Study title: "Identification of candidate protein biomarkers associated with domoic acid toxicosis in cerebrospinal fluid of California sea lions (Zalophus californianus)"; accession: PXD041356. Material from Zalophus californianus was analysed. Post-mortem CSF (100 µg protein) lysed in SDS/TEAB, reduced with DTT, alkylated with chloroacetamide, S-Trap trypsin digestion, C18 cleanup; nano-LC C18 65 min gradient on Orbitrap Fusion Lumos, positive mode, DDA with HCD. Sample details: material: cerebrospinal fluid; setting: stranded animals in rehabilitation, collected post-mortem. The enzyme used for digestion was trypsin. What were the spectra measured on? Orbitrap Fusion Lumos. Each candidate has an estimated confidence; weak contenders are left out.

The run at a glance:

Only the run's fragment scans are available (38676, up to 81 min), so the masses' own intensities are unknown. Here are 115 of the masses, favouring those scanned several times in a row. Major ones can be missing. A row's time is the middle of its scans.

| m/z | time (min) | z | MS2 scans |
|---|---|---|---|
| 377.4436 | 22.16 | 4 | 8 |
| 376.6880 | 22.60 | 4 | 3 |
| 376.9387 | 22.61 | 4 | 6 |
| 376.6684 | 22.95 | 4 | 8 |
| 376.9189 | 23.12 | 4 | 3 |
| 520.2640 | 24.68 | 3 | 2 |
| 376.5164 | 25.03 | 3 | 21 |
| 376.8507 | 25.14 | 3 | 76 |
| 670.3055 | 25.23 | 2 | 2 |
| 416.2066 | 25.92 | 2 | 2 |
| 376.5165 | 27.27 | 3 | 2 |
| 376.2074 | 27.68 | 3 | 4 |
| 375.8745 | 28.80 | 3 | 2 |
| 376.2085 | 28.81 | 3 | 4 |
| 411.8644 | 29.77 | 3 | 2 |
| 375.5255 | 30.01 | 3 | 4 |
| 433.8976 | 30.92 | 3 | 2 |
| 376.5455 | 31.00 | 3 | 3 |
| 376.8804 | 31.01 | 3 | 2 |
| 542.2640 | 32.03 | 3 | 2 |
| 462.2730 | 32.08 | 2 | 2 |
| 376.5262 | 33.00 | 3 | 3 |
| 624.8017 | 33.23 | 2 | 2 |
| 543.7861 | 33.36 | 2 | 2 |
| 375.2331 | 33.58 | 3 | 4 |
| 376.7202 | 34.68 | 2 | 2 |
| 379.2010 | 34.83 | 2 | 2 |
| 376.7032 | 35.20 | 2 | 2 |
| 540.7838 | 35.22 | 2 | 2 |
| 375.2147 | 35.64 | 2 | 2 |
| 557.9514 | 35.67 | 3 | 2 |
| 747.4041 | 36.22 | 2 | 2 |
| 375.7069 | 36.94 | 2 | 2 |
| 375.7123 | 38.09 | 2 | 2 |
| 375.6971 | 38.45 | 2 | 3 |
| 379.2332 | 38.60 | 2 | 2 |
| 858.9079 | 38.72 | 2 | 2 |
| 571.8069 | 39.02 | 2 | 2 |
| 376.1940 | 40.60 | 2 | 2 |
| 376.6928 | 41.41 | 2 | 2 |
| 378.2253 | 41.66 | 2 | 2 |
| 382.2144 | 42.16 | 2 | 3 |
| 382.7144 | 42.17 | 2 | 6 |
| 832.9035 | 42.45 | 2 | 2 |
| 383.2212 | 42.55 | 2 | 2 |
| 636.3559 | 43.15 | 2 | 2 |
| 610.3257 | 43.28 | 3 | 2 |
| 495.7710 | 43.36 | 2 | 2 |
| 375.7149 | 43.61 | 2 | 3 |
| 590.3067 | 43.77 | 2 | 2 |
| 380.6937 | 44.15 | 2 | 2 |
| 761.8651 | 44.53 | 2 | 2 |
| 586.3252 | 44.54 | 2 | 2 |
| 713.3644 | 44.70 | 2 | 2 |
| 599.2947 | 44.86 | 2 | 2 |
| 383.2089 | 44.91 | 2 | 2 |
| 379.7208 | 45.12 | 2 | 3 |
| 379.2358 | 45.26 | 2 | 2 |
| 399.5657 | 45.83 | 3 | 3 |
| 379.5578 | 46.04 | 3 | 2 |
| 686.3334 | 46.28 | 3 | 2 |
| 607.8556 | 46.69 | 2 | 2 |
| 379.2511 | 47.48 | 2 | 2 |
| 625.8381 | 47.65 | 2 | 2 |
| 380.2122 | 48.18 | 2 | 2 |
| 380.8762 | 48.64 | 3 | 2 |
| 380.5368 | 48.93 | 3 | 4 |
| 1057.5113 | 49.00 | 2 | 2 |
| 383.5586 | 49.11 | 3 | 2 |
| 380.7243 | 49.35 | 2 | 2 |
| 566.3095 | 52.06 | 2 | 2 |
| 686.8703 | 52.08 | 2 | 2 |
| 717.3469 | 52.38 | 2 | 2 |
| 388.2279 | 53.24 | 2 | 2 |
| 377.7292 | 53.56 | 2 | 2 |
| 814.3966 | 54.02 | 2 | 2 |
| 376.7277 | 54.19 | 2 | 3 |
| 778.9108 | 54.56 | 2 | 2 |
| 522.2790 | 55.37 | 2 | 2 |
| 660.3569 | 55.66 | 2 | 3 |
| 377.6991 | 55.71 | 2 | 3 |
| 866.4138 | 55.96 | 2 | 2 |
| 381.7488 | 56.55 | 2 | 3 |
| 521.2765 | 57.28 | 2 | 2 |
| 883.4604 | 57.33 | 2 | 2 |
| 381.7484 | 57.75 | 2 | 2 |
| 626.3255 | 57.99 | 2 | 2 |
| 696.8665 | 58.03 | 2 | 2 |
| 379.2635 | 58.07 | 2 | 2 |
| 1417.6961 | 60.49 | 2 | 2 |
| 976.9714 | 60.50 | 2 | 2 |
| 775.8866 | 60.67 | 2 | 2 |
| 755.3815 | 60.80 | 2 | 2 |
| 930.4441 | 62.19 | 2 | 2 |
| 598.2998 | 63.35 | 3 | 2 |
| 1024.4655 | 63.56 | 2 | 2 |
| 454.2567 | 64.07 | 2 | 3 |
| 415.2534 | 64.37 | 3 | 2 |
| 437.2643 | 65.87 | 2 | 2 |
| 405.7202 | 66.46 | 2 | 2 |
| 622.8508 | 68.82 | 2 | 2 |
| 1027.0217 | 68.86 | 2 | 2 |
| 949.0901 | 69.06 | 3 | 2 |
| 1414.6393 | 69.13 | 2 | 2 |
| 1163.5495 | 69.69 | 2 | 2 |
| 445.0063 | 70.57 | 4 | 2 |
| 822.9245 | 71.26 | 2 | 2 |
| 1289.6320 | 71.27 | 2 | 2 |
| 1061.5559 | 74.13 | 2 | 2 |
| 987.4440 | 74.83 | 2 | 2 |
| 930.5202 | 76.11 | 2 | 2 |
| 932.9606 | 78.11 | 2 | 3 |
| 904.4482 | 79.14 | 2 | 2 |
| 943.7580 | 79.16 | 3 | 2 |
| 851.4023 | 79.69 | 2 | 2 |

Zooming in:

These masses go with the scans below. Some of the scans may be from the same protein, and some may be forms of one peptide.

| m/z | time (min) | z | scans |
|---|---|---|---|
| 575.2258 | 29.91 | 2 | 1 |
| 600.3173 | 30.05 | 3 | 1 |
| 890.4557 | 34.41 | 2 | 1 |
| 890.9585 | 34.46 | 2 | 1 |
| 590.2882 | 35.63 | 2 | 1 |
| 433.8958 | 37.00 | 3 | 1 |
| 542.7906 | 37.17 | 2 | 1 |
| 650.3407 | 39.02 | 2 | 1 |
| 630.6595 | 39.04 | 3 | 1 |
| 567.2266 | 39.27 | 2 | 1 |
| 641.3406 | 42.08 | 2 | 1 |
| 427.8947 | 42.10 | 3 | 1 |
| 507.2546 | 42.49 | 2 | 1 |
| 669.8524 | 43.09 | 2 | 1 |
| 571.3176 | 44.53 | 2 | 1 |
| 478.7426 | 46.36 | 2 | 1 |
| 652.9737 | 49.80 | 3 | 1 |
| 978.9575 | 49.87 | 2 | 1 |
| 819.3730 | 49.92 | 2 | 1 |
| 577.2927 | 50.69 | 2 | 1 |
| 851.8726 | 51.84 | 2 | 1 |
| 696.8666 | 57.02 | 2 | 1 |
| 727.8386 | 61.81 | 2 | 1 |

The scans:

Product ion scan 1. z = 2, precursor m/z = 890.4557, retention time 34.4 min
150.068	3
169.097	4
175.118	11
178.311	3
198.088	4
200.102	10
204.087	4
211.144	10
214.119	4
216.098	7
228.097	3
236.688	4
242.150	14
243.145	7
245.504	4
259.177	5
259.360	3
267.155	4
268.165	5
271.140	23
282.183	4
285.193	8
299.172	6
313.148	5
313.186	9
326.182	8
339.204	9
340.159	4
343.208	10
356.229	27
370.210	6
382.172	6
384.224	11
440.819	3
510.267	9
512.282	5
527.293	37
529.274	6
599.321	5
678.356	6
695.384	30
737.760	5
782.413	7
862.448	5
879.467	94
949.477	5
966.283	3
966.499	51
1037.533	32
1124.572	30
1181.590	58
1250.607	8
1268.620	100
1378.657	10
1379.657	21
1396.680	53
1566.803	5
ID: AAAGLQSGSASPSPAPSPAR
Confidence in the match: 0.99
Not ruled out: nothing close
Protein: Caskin-1 (CASKIN1, A0A6J2EDT7)
Peak labels:
ion	m/z
internal PA	169.097
y1	175.118
internal QS-H2O	198.088
internal AAG	200.102
b3	214.119
internal QS	216.098
internal LQ	242.150
a4	243.145
b4	271.140
internal GLQ	299.172
internal AAGL	313.186
y3-NH3	326.182
y3	343.208
a5	356.229
internal AGLQ	370.210
b5	384.224
y5-NH3	510.267
b6	512.282
y5	527.293
b7	599.321
y7-NH3	678.356
y7	695.384
y8	782.413
y9-NH3	862.448
y9	879.467
y10-NH3	949.477
y10	966.499
y11	1037.533
y12	1124.572
y13	1181.590
y14-H2O	1250.607
y14	1268.620
y15-H2O	1378.657
y15-NH3	1379.657
y15	1396.680

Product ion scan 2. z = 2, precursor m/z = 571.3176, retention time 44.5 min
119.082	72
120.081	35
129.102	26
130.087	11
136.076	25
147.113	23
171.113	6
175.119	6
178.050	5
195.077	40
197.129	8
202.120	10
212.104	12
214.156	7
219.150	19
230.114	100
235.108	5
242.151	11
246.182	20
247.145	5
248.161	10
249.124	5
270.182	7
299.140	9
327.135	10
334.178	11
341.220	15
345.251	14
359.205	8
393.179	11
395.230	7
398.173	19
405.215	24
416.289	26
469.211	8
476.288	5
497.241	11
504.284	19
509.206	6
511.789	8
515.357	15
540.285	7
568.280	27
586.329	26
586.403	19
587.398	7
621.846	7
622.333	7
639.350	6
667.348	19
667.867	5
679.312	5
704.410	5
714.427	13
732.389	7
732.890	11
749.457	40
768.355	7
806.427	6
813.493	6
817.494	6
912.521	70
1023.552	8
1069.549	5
ID: TQYYAVAVVK
Confidence in the match: 0.99
Not ruled out: nothing close
Protein: Serotransferrin (LOC113916747, A0A6J2CBT6)
Peak labels:
ion	m/z
y1-H2O	129.102
y1-NH3	130.087
Y immonium	136.076
y1	147.113
a2	202.120
b2-H2O	212.104
b2	230.114
internal AVA	242.151
y2	246.182
internal VAV	270.182
internal YAV	334.178
internal AVAV	341.220
y3	345.251
b3	393.179
internal YYA	398.173
internal YAVA	405.215
y4	416.289
internal YYAV	497.241
y5	515.357
y7	749.457
y8	912.521
y9-NH3	1023.552

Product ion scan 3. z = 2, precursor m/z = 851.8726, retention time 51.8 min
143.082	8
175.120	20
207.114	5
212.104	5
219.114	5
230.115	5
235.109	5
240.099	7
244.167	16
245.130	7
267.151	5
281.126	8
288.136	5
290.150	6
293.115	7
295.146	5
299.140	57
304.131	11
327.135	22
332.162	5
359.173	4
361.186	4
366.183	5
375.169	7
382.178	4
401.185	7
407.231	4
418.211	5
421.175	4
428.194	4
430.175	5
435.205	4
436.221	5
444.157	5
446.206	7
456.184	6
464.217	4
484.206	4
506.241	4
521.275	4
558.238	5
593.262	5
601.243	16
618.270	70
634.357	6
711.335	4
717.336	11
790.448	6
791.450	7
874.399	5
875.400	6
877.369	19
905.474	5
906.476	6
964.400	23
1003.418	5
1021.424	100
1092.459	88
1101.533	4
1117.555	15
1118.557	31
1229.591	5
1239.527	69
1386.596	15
ID: AASSFFAGSC(+57.02)VPC(+57.02)ADR
Confidence in the match: 0.99
Not ruled out: nothing close
Protein: Serotransferrin (LOC113916747, A0A6J2CBT6)
Peak labels:
ion	m/z
b2	143.082
y1	175.120
internal SF-CO	207.114
b3-H2O	212.104
internal FA	219.114
b3	230.115
internal SF	235.109
internal FF-CO	267.151
y2	290.150
internal FF	295.146
b4-H2O	299.140
y3	361.186
internal FFA	366.183
internal SFF	382.178
a5	436.221
internal PC(+57.02)AD	444.157
b5-H2O	446.206
b5	464.217
y5-NH3	601.243
y5	618.270
y6	717.336
y7	877.369
y8	964.400
y9-H2O	1003.418
y9	1021.424
y10	1092.459
y11	1239.527
y12	1386.596

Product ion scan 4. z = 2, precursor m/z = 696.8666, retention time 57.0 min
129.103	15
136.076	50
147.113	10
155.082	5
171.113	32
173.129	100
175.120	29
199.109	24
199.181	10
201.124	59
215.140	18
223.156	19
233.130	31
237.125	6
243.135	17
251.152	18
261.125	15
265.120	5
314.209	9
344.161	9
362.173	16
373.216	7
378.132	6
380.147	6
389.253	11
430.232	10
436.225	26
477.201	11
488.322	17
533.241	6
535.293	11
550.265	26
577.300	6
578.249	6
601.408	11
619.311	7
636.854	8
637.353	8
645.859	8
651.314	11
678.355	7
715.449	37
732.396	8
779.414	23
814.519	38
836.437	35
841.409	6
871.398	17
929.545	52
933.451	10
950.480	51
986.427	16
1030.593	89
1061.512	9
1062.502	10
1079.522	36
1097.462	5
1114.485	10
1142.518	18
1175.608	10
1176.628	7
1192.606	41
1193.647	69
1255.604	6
ID: TVLENGPFVSCVK
Confidence in the match: 0.99
Not ruled out: nothing close
Protein: Serotransferrin (LOC113916747, A0A6J2CBT6)
Peak labels:
ion	m/z
y1-H2O	129.103
y1	147.113
a2	173.129
b2	201.124
b3	314.209
y4	436.225
y5	535.293
y7	779.414
y8	836.437
b8-NH3	841.409
y9-NH3	933.451
y9	950.480
y10-H2O	1061.512
y10-NH3	1062.502
y10	1079.522
y11	1192.606

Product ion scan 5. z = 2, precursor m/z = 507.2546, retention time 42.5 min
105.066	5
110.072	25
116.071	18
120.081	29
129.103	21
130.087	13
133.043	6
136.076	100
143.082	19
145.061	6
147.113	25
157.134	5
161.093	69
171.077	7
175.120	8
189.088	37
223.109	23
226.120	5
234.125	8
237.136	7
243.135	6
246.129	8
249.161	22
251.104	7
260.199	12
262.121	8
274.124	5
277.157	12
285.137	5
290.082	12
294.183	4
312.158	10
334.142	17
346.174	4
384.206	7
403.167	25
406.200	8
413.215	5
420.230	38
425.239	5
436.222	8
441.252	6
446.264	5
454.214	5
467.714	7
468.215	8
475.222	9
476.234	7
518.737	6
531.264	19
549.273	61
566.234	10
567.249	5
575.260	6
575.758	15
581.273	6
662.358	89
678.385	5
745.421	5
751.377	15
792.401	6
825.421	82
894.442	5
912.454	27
ID: TSYLEC(+57.02)IK
Confidence in the match: 0.99
Not ruled out: nothing close
Protein: Serotransferrin (LOC113916747, A0A6J2CBT6)
Peak labels:
ion	m/z
y1-H2O	129.103
y1-NH3	130.087
C(cam) immonium	133.043
Y immonium	136.076
y1	147.113
a2	161.093
b2-H2O	171.077
b2	189.088
internal SY-CO	223.109
internal LE	243.135
internal C(+57.02)I-CO	246.129
internal YL-CO	249.161
internal SY	251.104
y2	260.199
internal C(+57.02)I	274.124
internal YL	277.157
internal EC(+57.02)	290.082
b3-H2O	334.142
internal LEC(+57.02)	403.167
internal YLE	406.200
y6++	413.215
y3	420.230
y4-H2O	531.264
y4	549.273
internal YLEC(+57.02)	566.234
y5	662.358
y6	825.421
y7-H2O	894.442
y7	912.454

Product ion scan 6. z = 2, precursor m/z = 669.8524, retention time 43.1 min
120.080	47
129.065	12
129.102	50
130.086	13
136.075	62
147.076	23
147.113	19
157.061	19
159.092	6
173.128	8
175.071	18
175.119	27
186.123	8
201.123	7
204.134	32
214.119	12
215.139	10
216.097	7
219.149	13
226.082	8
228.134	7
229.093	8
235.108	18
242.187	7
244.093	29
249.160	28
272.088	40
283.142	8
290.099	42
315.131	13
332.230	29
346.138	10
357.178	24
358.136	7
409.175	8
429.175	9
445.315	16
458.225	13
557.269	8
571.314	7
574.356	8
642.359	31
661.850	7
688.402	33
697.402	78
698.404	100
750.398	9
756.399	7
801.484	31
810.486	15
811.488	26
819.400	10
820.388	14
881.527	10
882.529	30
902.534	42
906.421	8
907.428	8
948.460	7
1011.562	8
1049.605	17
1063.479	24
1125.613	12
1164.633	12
ID: SSDFTLNELKGK
Confidence in the match: 0.99
Not ruled out: nothing close
Protein: Serotransferrin (LOC113916747, A0A6J2CBT6)
Peak labels:
ion	m/z
F immonium	120.080
y1-H2O	129.102
y1-NH3	130.086
a2	147.076
y1	147.113
b2-H2O	157.061
b2	175.071
y2-H2O	186.123
y2	204.134
b3-H2O	272.088
b3	290.099
y3	332.230
internal LNE	357.178
y4	445.315
internal TLNE	458.225
y5	574.356
y6	688.402
y7	801.484
y8	902.534
y9	1049.605
y10	1164.633

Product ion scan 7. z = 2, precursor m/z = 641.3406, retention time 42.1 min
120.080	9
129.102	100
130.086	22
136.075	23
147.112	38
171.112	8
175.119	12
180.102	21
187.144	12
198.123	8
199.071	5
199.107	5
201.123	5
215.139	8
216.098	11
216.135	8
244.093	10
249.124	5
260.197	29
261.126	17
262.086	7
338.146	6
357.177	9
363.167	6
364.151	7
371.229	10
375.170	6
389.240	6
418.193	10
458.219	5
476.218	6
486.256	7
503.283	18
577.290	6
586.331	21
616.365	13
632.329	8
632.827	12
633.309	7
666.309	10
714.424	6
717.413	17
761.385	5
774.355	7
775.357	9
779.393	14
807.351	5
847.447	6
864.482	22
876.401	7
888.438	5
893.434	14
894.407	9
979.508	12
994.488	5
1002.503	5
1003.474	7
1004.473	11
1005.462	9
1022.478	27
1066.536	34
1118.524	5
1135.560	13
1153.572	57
ID: KSSDFTLNELK
Confidence in the match: 0.99
Not ruled out: nothing close
Protein: Serotransferrin (LOC113916747, A0A6J2CBT6)
Peak labels:
ion	m/z
F immonium	120.080
y1-H2O	129.102
y1-NH3	130.086
y1	147.112
internal TL-CO	187.144
b2-H2O	198.123
b2-NH3	199.107
internal TL	215.139
internal NE-CO	216.098
b2	216.135
internal NE	244.093
internal FT	249.124
y2	260.197
internal LNE	357.177
internal DFT	364.151
y3-H2O	371.229
y3	389.240
b4	418.193
y4-NH3	486.256
y4	503.283
y10++	577.290
y5	616.365
precursor-H2O++	632.329
precursor-NH3++	632.827
b6	666.309
y6	717.413
b7-H2O	761.385
b7	779.393
y7-NH3	847.447
y7	864.482
b8-NH3	876.401
b8	893.434
y8	979.508
a9	994.488
b9-H2O	1004.473
b9	1022.478
y9	1066.536
b10	1135.560
y10	1153.572

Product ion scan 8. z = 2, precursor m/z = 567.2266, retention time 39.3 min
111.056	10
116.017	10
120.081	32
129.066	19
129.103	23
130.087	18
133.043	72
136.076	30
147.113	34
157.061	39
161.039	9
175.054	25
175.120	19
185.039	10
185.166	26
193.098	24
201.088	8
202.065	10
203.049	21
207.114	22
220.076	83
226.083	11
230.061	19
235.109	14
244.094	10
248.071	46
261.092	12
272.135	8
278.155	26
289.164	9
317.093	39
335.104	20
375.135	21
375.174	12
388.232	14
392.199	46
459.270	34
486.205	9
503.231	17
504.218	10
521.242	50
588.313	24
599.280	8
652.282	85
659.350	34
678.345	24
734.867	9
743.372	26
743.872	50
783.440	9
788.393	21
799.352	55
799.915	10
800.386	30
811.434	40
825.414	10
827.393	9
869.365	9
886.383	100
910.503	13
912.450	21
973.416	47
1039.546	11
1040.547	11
ID: C(+57.02)SSFMENMK
Confidence in the match: 0.99
Not ruled out: nothing close
Protein: Serotransferrin (LOC113916747, A0A6J2CBT6)
Peak labels:
ion	m/z
F immonium	120.081
y1-H2O	129.103
y1-NH3	130.087
a1	133.043
y1	147.113
internal SF-CO	207.114
a2	220.076
internal EN-H2O	226.083
b2-H2O	230.061
internal SF	235.109
internal EN	244.094
b2	248.071
internal ME	261.092
y2	278.155
b3-H2O	317.093
b3	335.104
internal MEN	375.135
y3-NH3	375.174
y3	392.199
y4-H2O	503.231
y4-NH3	504.218
y4	521.242
y5	652.282
y6	799.352
y7-NH3	869.365
y7	886.383
y8	973.416

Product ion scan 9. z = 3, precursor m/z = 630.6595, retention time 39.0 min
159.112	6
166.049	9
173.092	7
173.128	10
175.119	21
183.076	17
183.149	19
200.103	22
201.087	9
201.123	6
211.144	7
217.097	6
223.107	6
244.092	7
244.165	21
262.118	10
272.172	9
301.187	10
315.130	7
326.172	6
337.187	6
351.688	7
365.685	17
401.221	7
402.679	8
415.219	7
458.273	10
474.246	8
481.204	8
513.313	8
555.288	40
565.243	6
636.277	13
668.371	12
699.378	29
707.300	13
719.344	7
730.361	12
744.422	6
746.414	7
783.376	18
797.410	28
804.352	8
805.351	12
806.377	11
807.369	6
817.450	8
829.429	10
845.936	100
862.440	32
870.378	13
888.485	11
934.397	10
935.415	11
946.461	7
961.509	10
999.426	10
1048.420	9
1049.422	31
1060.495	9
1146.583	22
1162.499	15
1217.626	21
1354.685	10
ID: AQPPAAHAGQVYGEQLPR
Confidence in the match: 0.99
Not ruled out: nothing close
Protein: Caskin-1 (CASKIN1, A0A6J2EDT7)
Peak labels:
ion	m/z
y1	175.119
b2-NH3	183.076
internal LP-CO	183.149
b2	200.103
internal LP	211.144
y2	272.172
internal GEQ	315.130
internal PPAA	337.187
internal PPAAH	474.246
y4	513.313
y6	699.378
y15++	797.410
y16++	845.936
y7	862.440
y8	961.509
y10	1146.583
y11	1217.626
y12	1354.685

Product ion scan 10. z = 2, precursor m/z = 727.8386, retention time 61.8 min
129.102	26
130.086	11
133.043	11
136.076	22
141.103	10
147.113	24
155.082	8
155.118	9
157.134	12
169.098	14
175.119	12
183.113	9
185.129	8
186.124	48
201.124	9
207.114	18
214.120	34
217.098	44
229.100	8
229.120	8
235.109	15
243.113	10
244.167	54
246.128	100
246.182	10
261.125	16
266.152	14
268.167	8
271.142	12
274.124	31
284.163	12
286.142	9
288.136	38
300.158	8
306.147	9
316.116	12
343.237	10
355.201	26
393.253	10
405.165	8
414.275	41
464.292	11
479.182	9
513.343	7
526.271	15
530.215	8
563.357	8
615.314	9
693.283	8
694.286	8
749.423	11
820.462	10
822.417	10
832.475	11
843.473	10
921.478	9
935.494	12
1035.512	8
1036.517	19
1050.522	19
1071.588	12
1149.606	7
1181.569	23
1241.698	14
ID: C(+57.02)LMDDAGEVAFVK
Confidence in the match: 0.99
Not ruled out: nothing close
Protein: Serotransferrin (LOC113916747, A0A6J2CBT6)
Peak labels:
ion	m/z
y1-H2O	129.102
y1-NH3	130.086
a1	133.043
y1	147.113
a2	246.128
y2	246.182
b2	274.124
internal GEV	286.142
internal EVA	300.158
y3	393.253
b3	405.165
y4	464.292
y5	563.357
y7	749.423
y8	820.462
y9	935.494
y10	1050.522
y11	1181.569

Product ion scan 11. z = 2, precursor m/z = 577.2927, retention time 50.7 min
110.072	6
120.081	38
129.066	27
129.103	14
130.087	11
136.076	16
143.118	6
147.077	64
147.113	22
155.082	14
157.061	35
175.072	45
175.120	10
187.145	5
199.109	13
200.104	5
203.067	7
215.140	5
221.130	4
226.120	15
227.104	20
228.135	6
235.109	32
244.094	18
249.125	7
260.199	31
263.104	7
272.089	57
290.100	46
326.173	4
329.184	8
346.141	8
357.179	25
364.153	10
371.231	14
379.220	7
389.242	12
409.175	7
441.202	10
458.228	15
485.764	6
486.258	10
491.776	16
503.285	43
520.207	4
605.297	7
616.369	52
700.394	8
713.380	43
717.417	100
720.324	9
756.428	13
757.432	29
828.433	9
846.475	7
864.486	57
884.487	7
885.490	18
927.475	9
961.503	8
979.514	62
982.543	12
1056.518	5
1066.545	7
Compared with scan 7, the neutral mass is about 128.10 Da lighter. Recurring here: scan 7's y2, y3, y4, y5, y6, y7, y8 and y9. Moved by the same mass: scan 7's b4 to 290.100 (b3 here).
ID: SSDFTLNELK
Confidence in the match: 0.99
Not ruled out: nothing close
Protein: Serotransferrin (LOC113916747, A0A6J2CBT6)
Peak labels:
ion	m/z
F immonium	120.081
y1-H2O	129.103
y1-NH3	130.087
a2	147.077
y1	147.113
b2-H2O	157.061
b2	175.072
internal TL-CO	187.145
internal SD	203.067
internal TL	215.140
internal FT-CO	221.130
internal LN	228.135
internal DF-CO	235.109
internal NE	244.094
internal FT	249.125
y2	260.199
internal DF	263.104
b3-H2O	272.089
b3	290.100
internal TLN	329.184
internal DFT-H2O	346.141
internal LNE	357.179
internal DFT	364.153
y3-H2O	371.231
y3	389.242
internal TLNE	458.228
y4-NH3	486.258
y4	503.285
b5-H2O	520.207
y5	616.369
y6-NH3	700.394
y6	717.417
y7-H2O	846.475
y7	864.486
y8-H2O	961.503
y8	979.514
y9	1066.545

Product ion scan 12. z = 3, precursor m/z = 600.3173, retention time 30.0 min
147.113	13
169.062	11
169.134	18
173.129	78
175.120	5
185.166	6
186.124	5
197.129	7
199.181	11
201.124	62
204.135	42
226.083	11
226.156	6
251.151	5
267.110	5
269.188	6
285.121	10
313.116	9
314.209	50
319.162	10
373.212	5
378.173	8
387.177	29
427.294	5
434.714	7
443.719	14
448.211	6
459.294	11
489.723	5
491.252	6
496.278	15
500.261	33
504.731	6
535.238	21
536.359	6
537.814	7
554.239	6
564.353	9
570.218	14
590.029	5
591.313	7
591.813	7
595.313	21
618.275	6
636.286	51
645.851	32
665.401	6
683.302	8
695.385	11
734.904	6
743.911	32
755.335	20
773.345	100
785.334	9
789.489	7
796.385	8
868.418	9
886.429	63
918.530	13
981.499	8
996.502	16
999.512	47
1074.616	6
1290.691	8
ID: unidentified

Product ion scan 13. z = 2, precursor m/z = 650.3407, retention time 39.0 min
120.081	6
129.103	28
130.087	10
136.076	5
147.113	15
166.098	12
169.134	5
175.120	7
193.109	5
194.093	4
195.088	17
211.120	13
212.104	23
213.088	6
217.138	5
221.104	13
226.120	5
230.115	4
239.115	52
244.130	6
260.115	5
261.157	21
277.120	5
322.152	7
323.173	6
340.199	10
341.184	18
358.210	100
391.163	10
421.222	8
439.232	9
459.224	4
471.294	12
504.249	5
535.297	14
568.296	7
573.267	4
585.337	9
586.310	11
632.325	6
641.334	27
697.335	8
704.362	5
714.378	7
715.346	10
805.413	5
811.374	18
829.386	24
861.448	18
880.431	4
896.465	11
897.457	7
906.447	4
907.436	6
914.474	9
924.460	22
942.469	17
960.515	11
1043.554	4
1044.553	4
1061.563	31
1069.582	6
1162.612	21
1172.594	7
ID: HTTVFENLPNK
Confidence in the match: 0.99
Not ruled out: nothing close
Protein: Serotransferrin (LOC113916747, A0A6J2CBT6)
Peak labels:
ion	m/z
F immonium	120.081
y1-H2O	129.103
y1-NH3	130.087
y1	147.113
a2	211.120
internal PN	212.104
b2-H2O	221.104
b2	239.115
y2-NH3	244.130
y2	261.157
internal FE	277.120
b3-H2O	322.152
y3-H2O	340.199
y3-NH3	341.184
y3	358.210
internal FEN	391.163
b4-H2O	421.222
b4	439.232
y4	471.294
internal FENL	504.249
b5-H2O	568.296
y5	585.337
precursor-H2O++	641.334
b6-H2O	697.335
y6	714.378
b6	715.346
b7-H2O	811.374
b7	829.386
y7	861.448
a8	914.474
b8-H2O	924.460
b8	942.469
y8	960.515
y9-H2O	1043.554
y9-NH3	1044.553
y9	1061.563
y10	1162.612

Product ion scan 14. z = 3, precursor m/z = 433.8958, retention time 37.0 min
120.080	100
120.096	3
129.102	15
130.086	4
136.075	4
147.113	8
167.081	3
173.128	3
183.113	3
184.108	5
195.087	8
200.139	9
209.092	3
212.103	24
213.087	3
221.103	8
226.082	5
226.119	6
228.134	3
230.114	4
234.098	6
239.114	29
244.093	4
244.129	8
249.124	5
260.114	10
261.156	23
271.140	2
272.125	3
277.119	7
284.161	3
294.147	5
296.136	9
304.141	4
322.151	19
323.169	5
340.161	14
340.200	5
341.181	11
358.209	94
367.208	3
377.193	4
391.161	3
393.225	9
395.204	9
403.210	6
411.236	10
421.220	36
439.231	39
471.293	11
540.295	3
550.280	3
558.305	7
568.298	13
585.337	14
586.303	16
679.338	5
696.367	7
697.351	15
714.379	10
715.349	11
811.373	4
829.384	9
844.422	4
Same neutral mass as scan 13, in a different charge state, but 2 min earlier. Recurring here: that scan's b4, b7, y1, y2, y3, y4, y5 and y6.
ID: HTTVFENLPNK
Confidence in the match: 0.99
Not ruled out: nothing close
Protein: Serotransferrin (LOC113916747, A0A6J2CBT6)
Peak labels:
ion	m/z
F immonium	120.080
y1-H2O	129.102
y1-NH3	130.086
y1	147.113
internal PN-CO	184.108
internal NL-CO	200.139
internal PN	212.103
b2-H2O	221.103
internal EN-H2O	226.082
internal NL	228.134
b2	239.114
internal EN	244.093
y2-NH3	244.129
internal FE-CO	249.124
y2	261.156
internal FE	277.119
b3-H2O	322.151
b3	340.161
y3-H2O	340.200
y3-NH3	341.181
y3	358.209
internal FEN	391.161
a4	411.236
b4-H2O	421.220
b4	439.231
y4	471.293
a5	558.305
y5	585.337
b5	586.303
y6-H2O	696.367
y6-NH3	697.351
y6	714.379
b7-H2O	811.373
b7	829.384
y7-NH3	844.422

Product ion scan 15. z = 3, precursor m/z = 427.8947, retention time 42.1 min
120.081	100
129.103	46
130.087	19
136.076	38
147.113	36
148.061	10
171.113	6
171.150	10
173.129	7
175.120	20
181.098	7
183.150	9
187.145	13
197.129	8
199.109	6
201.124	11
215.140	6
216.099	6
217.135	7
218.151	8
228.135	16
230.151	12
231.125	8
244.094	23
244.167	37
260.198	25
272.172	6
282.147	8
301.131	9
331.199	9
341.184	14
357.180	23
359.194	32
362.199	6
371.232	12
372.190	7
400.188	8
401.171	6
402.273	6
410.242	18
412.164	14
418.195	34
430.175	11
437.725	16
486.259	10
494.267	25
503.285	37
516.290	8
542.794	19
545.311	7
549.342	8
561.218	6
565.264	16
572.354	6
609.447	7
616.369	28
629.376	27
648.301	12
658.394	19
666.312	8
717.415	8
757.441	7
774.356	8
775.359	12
The same neutral mass as scan 7, at another charge and at about the same time. The peaks in common include that scan's b4, b6, y1, y2, y4, y5 and y6.
ID: KSSDFTLNELK
Confidence in the match: 0.99
Not ruled out: nothing close
Protein: Serotransferrin (LOC113916747, A0A6J2CBT6)
Peak labels:
ion	m/z
F immonium	120.081
y1-H2O	129.103
y1-NH3	130.087
y1	147.113
b2-NH3	199.109
y2	260.198
internal LNE	357.180
y3-H2O	371.232
b4-H2O	400.188
b4-NH3	401.171
b4	418.195
y4-NH3	486.259
y4	503.285
b5	565.264
y5	616.369
b6-H2O	648.301
b6	666.312
y6	717.415

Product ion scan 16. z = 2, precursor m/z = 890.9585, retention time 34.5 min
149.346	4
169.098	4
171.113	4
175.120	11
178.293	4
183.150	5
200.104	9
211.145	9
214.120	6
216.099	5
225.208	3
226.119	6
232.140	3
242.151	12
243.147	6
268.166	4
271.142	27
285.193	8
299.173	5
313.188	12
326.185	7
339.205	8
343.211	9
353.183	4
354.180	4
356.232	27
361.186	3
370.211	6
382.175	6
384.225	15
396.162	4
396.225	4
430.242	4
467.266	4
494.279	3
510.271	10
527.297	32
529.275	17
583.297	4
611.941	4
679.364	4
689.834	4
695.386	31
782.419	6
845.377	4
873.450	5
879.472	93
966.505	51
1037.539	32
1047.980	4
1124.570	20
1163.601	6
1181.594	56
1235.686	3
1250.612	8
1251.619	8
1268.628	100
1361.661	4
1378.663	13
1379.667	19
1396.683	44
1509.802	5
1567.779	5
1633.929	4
ID: AAAGLQSGSASPSPAPSPAR selected as M+1
Confidence in the match: 0.99
Not ruled out: nothing close
Protein: Caskin-1 (CASKIN1, A0A6J2EDT7)
Peak labels:
ion	m/z
internal PA	169.098
internal GL	171.113
y1	175.120
internal AAG	200.104
b3	214.120
internal QS	216.099
internal LQ	242.151
a4	243.147
b4	271.142
internal GLQ	299.173
internal AAGL	313.188
y3-NH3	326.185
y3	343.211
internal PSPA	353.183
a5	356.232
internal AGLQ	370.211
b5	384.225
y4	430.242
b6-H2O	494.279
y5-NH3	510.271
y5	527.297
y7	695.386
y8	782.419
y9	879.472
y10	966.505
y11	1037.539
y12	1124.570
y13	1181.594
y14-H2O	1250.612
y14-H2O 13C	1251.619
y14	1268.628
y15-NH3	1379.667
y15	1396.683

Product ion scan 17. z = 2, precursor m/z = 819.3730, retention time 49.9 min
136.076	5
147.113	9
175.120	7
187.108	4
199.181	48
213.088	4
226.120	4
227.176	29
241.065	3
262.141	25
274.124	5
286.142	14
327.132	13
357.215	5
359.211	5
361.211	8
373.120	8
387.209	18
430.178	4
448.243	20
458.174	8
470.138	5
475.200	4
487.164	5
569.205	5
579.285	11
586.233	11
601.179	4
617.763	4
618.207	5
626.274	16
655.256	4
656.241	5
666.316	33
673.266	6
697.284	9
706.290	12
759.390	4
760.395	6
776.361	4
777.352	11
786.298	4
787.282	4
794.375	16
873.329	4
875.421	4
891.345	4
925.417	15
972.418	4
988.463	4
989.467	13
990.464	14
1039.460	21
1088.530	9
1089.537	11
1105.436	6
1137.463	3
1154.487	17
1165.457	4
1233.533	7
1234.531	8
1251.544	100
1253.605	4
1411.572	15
ID: LLC(+57.02)PDNMQSMSVDK
Confidence in the match: 0.99
Not ruled out: nothing close
Protein: Serotransferrin (LOC113916747, A0A6J2CBT6)
Peak labels:
ion	m/z
y1	147.113
internal SV	187.108
a2	199.181
internal PD	213.088
b2	227.176
y2	262.141
internal LC(+57.02)	274.124
internal PDN	327.132
a3	359.211
y3	361.211
internal C(+57.02)PD	373.120
b3	387.209
y4	448.243
internal PDNM	458.174
internal C(+57.02)PDN	487.164
y5	579.285
internal PDNMQ	586.233
y11-NH3++	617.763
y11++	626.274
y6	666.316
internal PDNMQS	673.266
y12-H2O++	697.284
y12++	706.290
y7-H2O	776.361
y7-NH3	777.352
y7	794.375
y8	925.417
y9	1039.460
y10-NH3	1137.463
y10	1154.487
y11-H2O	1233.533
y11-H2O 13C	1234.531
y11	1251.544
y12	1411.572

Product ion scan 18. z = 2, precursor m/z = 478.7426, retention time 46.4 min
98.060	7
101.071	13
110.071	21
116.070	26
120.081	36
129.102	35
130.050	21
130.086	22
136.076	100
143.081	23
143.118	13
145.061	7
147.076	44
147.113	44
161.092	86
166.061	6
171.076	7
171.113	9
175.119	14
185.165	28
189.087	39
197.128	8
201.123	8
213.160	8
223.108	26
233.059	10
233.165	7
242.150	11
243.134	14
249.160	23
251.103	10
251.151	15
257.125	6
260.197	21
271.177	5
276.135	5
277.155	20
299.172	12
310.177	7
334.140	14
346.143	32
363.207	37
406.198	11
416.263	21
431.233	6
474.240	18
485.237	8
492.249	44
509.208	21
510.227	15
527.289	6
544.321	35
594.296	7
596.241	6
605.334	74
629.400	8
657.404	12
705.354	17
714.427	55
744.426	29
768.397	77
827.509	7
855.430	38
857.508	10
Relative to scan 5, this peptide measures about 57.02 Da lighter. The peaks in common include scan 5's b2, y1 and y2. Moved by the same mass: scan 5's y3 to 363.207, y4 to 492.249, y5 to 605.334, y6 to 768.397, y7 to 855.430.
ID: TSYLECIK
Confidence in the match: 0.99
Not ruled out: nothing close
Protein: Serotransferrin (LOC113916747, A0A6J2CBT6)
Peak labels:
ion	m/z
y1-H2O	129.102
y1-NH3	130.086
Y immonium	136.076
y1	147.113
a2	161.092
b2-H2O	171.076
b2	189.087
internal SY-CO	223.108
internal EC	233.059
internal LE	243.134
internal YL-CO	249.160
internal SY	251.103
y2	260.197
internal YL	277.155
b3-H2O	334.140
internal LEC	346.143
y3	363.207
internal YLE	406.198
y4-H2O	474.240
y4	492.249
internal YLEC	509.208
y5	605.334
y6	768.397
y7	855.430

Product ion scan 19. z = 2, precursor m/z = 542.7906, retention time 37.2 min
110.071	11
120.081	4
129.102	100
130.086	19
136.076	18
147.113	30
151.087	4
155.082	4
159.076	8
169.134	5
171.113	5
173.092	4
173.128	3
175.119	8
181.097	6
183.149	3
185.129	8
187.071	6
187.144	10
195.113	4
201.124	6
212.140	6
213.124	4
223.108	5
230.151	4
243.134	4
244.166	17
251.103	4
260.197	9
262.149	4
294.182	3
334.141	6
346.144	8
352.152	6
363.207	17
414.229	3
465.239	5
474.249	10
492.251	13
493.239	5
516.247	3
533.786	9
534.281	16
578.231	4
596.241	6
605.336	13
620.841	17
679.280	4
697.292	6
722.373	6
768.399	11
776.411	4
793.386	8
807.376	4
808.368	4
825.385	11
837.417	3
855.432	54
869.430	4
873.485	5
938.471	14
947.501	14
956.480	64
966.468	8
Against scan 18, the neutral mass is about 128.10 Da heavier. Recurring here: that scan's y1, y2, y3, y4, y5, y6 and y7.
ID: KTSYLECIK
Confidence in the match: 0.99
Not ruled out: nothing close
Protein: Serotransferrin (LOC113916747, A0A6J2CBT6)
Peak labels:
ion	m/z
y1-H2O	129.102
y1-NH3	130.086
Y immonium	136.076
y1	147.113
b2-H2O	212.140
b2-NH3	213.124
internal SY-CO	223.108
b2	230.151
internal LE	243.134
internal SY	251.103
y2	260.197
internal TSY-H2O	334.141
internal LEC	346.144
internal TSY	352.152
y3	363.207
internal TSYL	465.239
y4	492.251
precursor-H2O++	533.786
precursor-NH3++	534.281
y5	605.336
b6	722.373
y6	768.399
b7-H2O	807.376
b7	825.385
y7-H2O	837.417
y7	855.432
b8	938.471
y8	956.480

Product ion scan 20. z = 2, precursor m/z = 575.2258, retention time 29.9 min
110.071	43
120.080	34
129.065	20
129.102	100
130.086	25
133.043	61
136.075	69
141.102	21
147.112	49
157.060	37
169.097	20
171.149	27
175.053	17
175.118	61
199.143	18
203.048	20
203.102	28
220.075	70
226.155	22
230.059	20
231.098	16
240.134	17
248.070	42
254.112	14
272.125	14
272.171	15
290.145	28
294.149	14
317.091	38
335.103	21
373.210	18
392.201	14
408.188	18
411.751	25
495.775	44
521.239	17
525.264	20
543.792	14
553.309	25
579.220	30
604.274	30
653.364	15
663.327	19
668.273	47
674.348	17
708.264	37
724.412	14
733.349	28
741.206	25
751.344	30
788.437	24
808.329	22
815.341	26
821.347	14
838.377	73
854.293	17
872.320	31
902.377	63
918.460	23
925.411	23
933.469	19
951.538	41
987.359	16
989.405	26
Relative to scan 8, this peptide measures about 16.00 Da heavier. Shared peaks include scan 8's b2, b3, y1, y3 and y4. Moved by the same mass: that scan's y5 to 668.273, y6 to 815.341, y7 to 902.377, y8 to 989.405.
ID: C(+57.02)SSFM(+15.99)ENMK
Confidence in the match: 0.50
Not ruled out: C(+57.02)SSFMENM(+15.99)K, 0.45
Protein: Serotransferrin (LOC113916747, A0A6J2CBT6)
Peak labels under the best match:
ion	m/z
F immonium	120.080
y1-H2O	129.102
y1-NH3	130.086
a1	133.043
y1	147.112
a2	220.075
b2-H2O	230.059
b2	248.070
b3-H2O	317.091
b3	335.103
y3	392.201
y4	521.239
y5-CH4SO	604.274
y5	668.273
y6-CH4SO	751.344
y6	815.341
y7-CH4SO	838.377
y7	902.377
y8-CH4SO	925.411
y8	989.405

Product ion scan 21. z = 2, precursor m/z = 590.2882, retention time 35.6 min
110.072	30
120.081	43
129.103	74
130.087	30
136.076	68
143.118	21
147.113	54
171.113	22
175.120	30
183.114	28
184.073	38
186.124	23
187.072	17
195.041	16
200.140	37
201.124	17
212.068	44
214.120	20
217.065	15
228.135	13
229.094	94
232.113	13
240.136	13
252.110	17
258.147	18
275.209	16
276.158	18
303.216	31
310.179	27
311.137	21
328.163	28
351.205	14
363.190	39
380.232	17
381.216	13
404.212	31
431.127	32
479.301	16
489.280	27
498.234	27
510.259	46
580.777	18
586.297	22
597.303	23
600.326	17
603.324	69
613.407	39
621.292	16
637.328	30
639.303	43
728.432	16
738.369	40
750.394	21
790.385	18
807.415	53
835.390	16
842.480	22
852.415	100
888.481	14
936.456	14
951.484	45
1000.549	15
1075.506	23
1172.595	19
ID: NNVNVEFSEK
Confidence in the match: 0.99
Not ruled out: nothing close
Protein: Protein SGT1 homolog (SUGT1, A0A6J2CUB8)
Peak labels:
ion	m/z
F immonium	120.081
y1-H2O	129.103
y1-NH3	130.087
y1	147.113
b2-NH3	212.068
b2	229.094
y2-H2O	258.147
y2	276.158
b3-NH3	311.137
b3	328.163
y3	363.190
y4	510.259
y5-H2O	621.292
y5	639.303
y6	738.369
y7-NH3	835.390
y7	852.415
y8	951.484
Probably mixed in: QVVAVTGDGTNDGPALKK/3 at m/z 590.65, with b2 228.135, y2 275.209, y6 613.407, y7 728.432, y8 842.480, y10 1000.549, y12 1172.595

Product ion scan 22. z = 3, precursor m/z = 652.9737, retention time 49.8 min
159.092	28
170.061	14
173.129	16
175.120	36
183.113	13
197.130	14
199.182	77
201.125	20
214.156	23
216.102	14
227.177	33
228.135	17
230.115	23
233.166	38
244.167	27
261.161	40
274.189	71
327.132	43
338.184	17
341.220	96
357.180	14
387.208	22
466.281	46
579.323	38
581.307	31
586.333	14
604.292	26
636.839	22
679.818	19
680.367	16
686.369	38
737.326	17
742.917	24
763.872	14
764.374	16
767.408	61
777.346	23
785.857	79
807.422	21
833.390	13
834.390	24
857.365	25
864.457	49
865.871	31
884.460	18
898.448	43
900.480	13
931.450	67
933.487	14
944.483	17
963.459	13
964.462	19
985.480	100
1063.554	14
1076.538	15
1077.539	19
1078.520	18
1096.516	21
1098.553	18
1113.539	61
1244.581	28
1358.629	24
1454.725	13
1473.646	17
Relative to scan 17, the neutral mass is about 319.17 Da heavier. Recurring here: scan 17's b2 and b3. Moved by the same mass: that scan's y1 to 466.281 (y3 here), y2 to 581.307 (y4 here), y4 to 767.408 (y6 here), y5 to 898.448 (y7 here), y6 to 985.480 (y8 here).
ID: LLC(+57.02)PDNMQSMSVDKYR
Confidence in the match: 0.99
Not ruled out: nothing close
Protein: Serotransferrin (LOC113916747, A0A6J2CBT6)
Peak labels:
ion	m/z
y1	175.120
a2	199.182
b2	227.177
internal PDN	327.132
y2	338.184
b3	387.208
y3	466.281
y4	581.307
y11++	679.818
y12++	737.326
y6	767.408
y13-NH3++	777.346
y13++	785.857
y14-NH3++	857.365
y14++	865.871
y7	898.448
y8	985.480
y9-NH3	1096.516
y9	1113.539
y10	1244.581
y11	1358.629
y12	1473.646

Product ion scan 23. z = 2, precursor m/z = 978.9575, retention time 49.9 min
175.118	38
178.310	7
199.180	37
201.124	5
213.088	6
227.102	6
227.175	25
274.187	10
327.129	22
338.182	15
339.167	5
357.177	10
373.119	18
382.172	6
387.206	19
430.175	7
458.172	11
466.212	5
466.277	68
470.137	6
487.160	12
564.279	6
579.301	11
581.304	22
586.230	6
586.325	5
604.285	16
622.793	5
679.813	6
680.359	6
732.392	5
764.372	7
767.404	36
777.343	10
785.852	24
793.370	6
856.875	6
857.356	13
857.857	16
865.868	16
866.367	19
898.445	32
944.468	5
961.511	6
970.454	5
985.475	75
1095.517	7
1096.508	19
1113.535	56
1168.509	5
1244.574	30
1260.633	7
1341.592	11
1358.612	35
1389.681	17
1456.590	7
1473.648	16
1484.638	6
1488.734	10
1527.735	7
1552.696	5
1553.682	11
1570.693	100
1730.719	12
The same neutral mass as scan 22, at another charge and at about the same time. Shared peaks include scan 22's y8, y9, y10, y11, y11++, y12, y13++ and y14++.
ID: LLC(+57.02)PDNMQSMSVDKYR
Confidence in the match: 0.99
Not ruled out: nothing close
Protein: Serotransferrin (LOC113916747, A0A6J2CBT6)
Peak labels:
ion	m/z
y1	175.118
a2	199.180
internal PD	213.088
b2	227.175
internal PDN	327.129
y2	338.182
internal C(+57.02)PD	373.119
b3	387.206
internal PDNM	458.172
y3	466.277
internal C(+57.02)PDN	487.160
y4-NH3	564.279
y4	581.304
internal PDNMQ	586.230
y10++	622.793
y11++	679.813
y6	767.404
y13-NH3++	777.343
y13++	785.852
y14-NH3++	857.356
y14-NH3++ 13C	857.857
y14++	865.868
y14++ 13C	866.367
y7	898.445
y8	985.475
y9-H2O	1095.517
y9-NH3	1096.508
y9	1113.535
y10	1244.574
y11-NH3	1341.592
y11	1358.612
y12	1473.648
y13-H2O	1552.696
y13-NH3	1553.682
y13	1570.693
y14	1730.719

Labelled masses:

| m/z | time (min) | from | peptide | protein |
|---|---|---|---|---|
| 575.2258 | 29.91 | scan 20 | C(+57.02)SSFM(+15.99)ENMK (site uncertain) | Serotransferrin (A0A6J2CBT6) |
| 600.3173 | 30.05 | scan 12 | no label | - |
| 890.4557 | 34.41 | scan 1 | AAAGLQSGSASPSPAPSPAR | CASKIN1 |
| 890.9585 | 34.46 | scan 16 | AAAGLQSGSASPSPAPSPAR selected as M+1 | CASKIN1 |
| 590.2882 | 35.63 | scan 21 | NNVNVEFSEK | SUGT1 |
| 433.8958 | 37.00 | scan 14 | HTTVFENLPNK | Serotransferrin (A0A6J2CBT6) |
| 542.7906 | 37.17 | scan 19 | KTSYLECIK | Serotransferrin (A0A6J2CBT6) |
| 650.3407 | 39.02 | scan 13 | HTTVFENLPNK | Serotransferrin (A0A6J2CBT6) |
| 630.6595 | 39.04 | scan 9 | AQPPAAHAGQVYGEQLPR | CASKIN1 |
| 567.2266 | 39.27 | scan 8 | C(+57.02)SSFMENMK | Serotransferrin (A0A6J2CBT6) |
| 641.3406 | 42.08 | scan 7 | KSSDFTLNELK | Serotransferrin (A0A6J2CBT6) |
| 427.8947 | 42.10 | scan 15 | KSSDFTLNELK | Serotransferrin (A0A6J2CBT6) |
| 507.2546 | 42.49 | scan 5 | TSYLEC(+57.02)IK | Serotransferrin (A0A6J2CBT6) |
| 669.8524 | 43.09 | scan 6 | SSDFTLNELKGK | Serotransferrin (A0A6J2CBT6) |
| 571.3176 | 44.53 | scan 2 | TQYYAVAVVK | Serotransferrin (A0A6J2CBT6) |
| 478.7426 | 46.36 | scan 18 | TSYLECIK | Serotransferrin (A0A6J2CBT6) |
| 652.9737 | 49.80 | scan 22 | LLC(+57.02)PDNMQSMSVDKYR | Serotransferrin (A0A6J2CBT6) |
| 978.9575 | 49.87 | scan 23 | LLC(+57.02)PDNMQSMSVDKYR | Serotransferrin (A0A6J2CBT6) |
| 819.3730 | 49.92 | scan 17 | LLC(+57.02)PDNMQSMSVDK | Serotransferrin (A0A6J2CBT6) |
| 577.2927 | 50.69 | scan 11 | SSDFTLNELK | Serotransferrin (A0A6J2CBT6) |
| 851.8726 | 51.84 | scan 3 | AASSFFAGSC(+57.02)VPC(+57.02)ADR | Serotransferrin (A0A6J2CBT6) |
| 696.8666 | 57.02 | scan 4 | TVLENGPFVSCVK | Serotransferrin (A0A6J2CBT6) |
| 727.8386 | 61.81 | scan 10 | C(+57.02)LMDDAGEVAFVK | Serotransferrin (A0A6J2CBT6) |

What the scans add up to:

- Scans 1, 9 and 16: 2 peptides of Caskin-1 (CASKIN1, A0A6J2EDT7). These scans cover residues 446-463 and 1297-1316 of its 1441 residues.
- Scans 2, 3, 4, 5, 6, 7, 8, 10, 11, 13, 14, 15, 17, 18, 19, 20, 22 and 23: 13 peptides of Serotransferrin (LOC113916747, A0A6J2CBT6). These scans cover residues 39-69, 112-134, 168-183, 218-241 and 249-264 of its 1006 residues.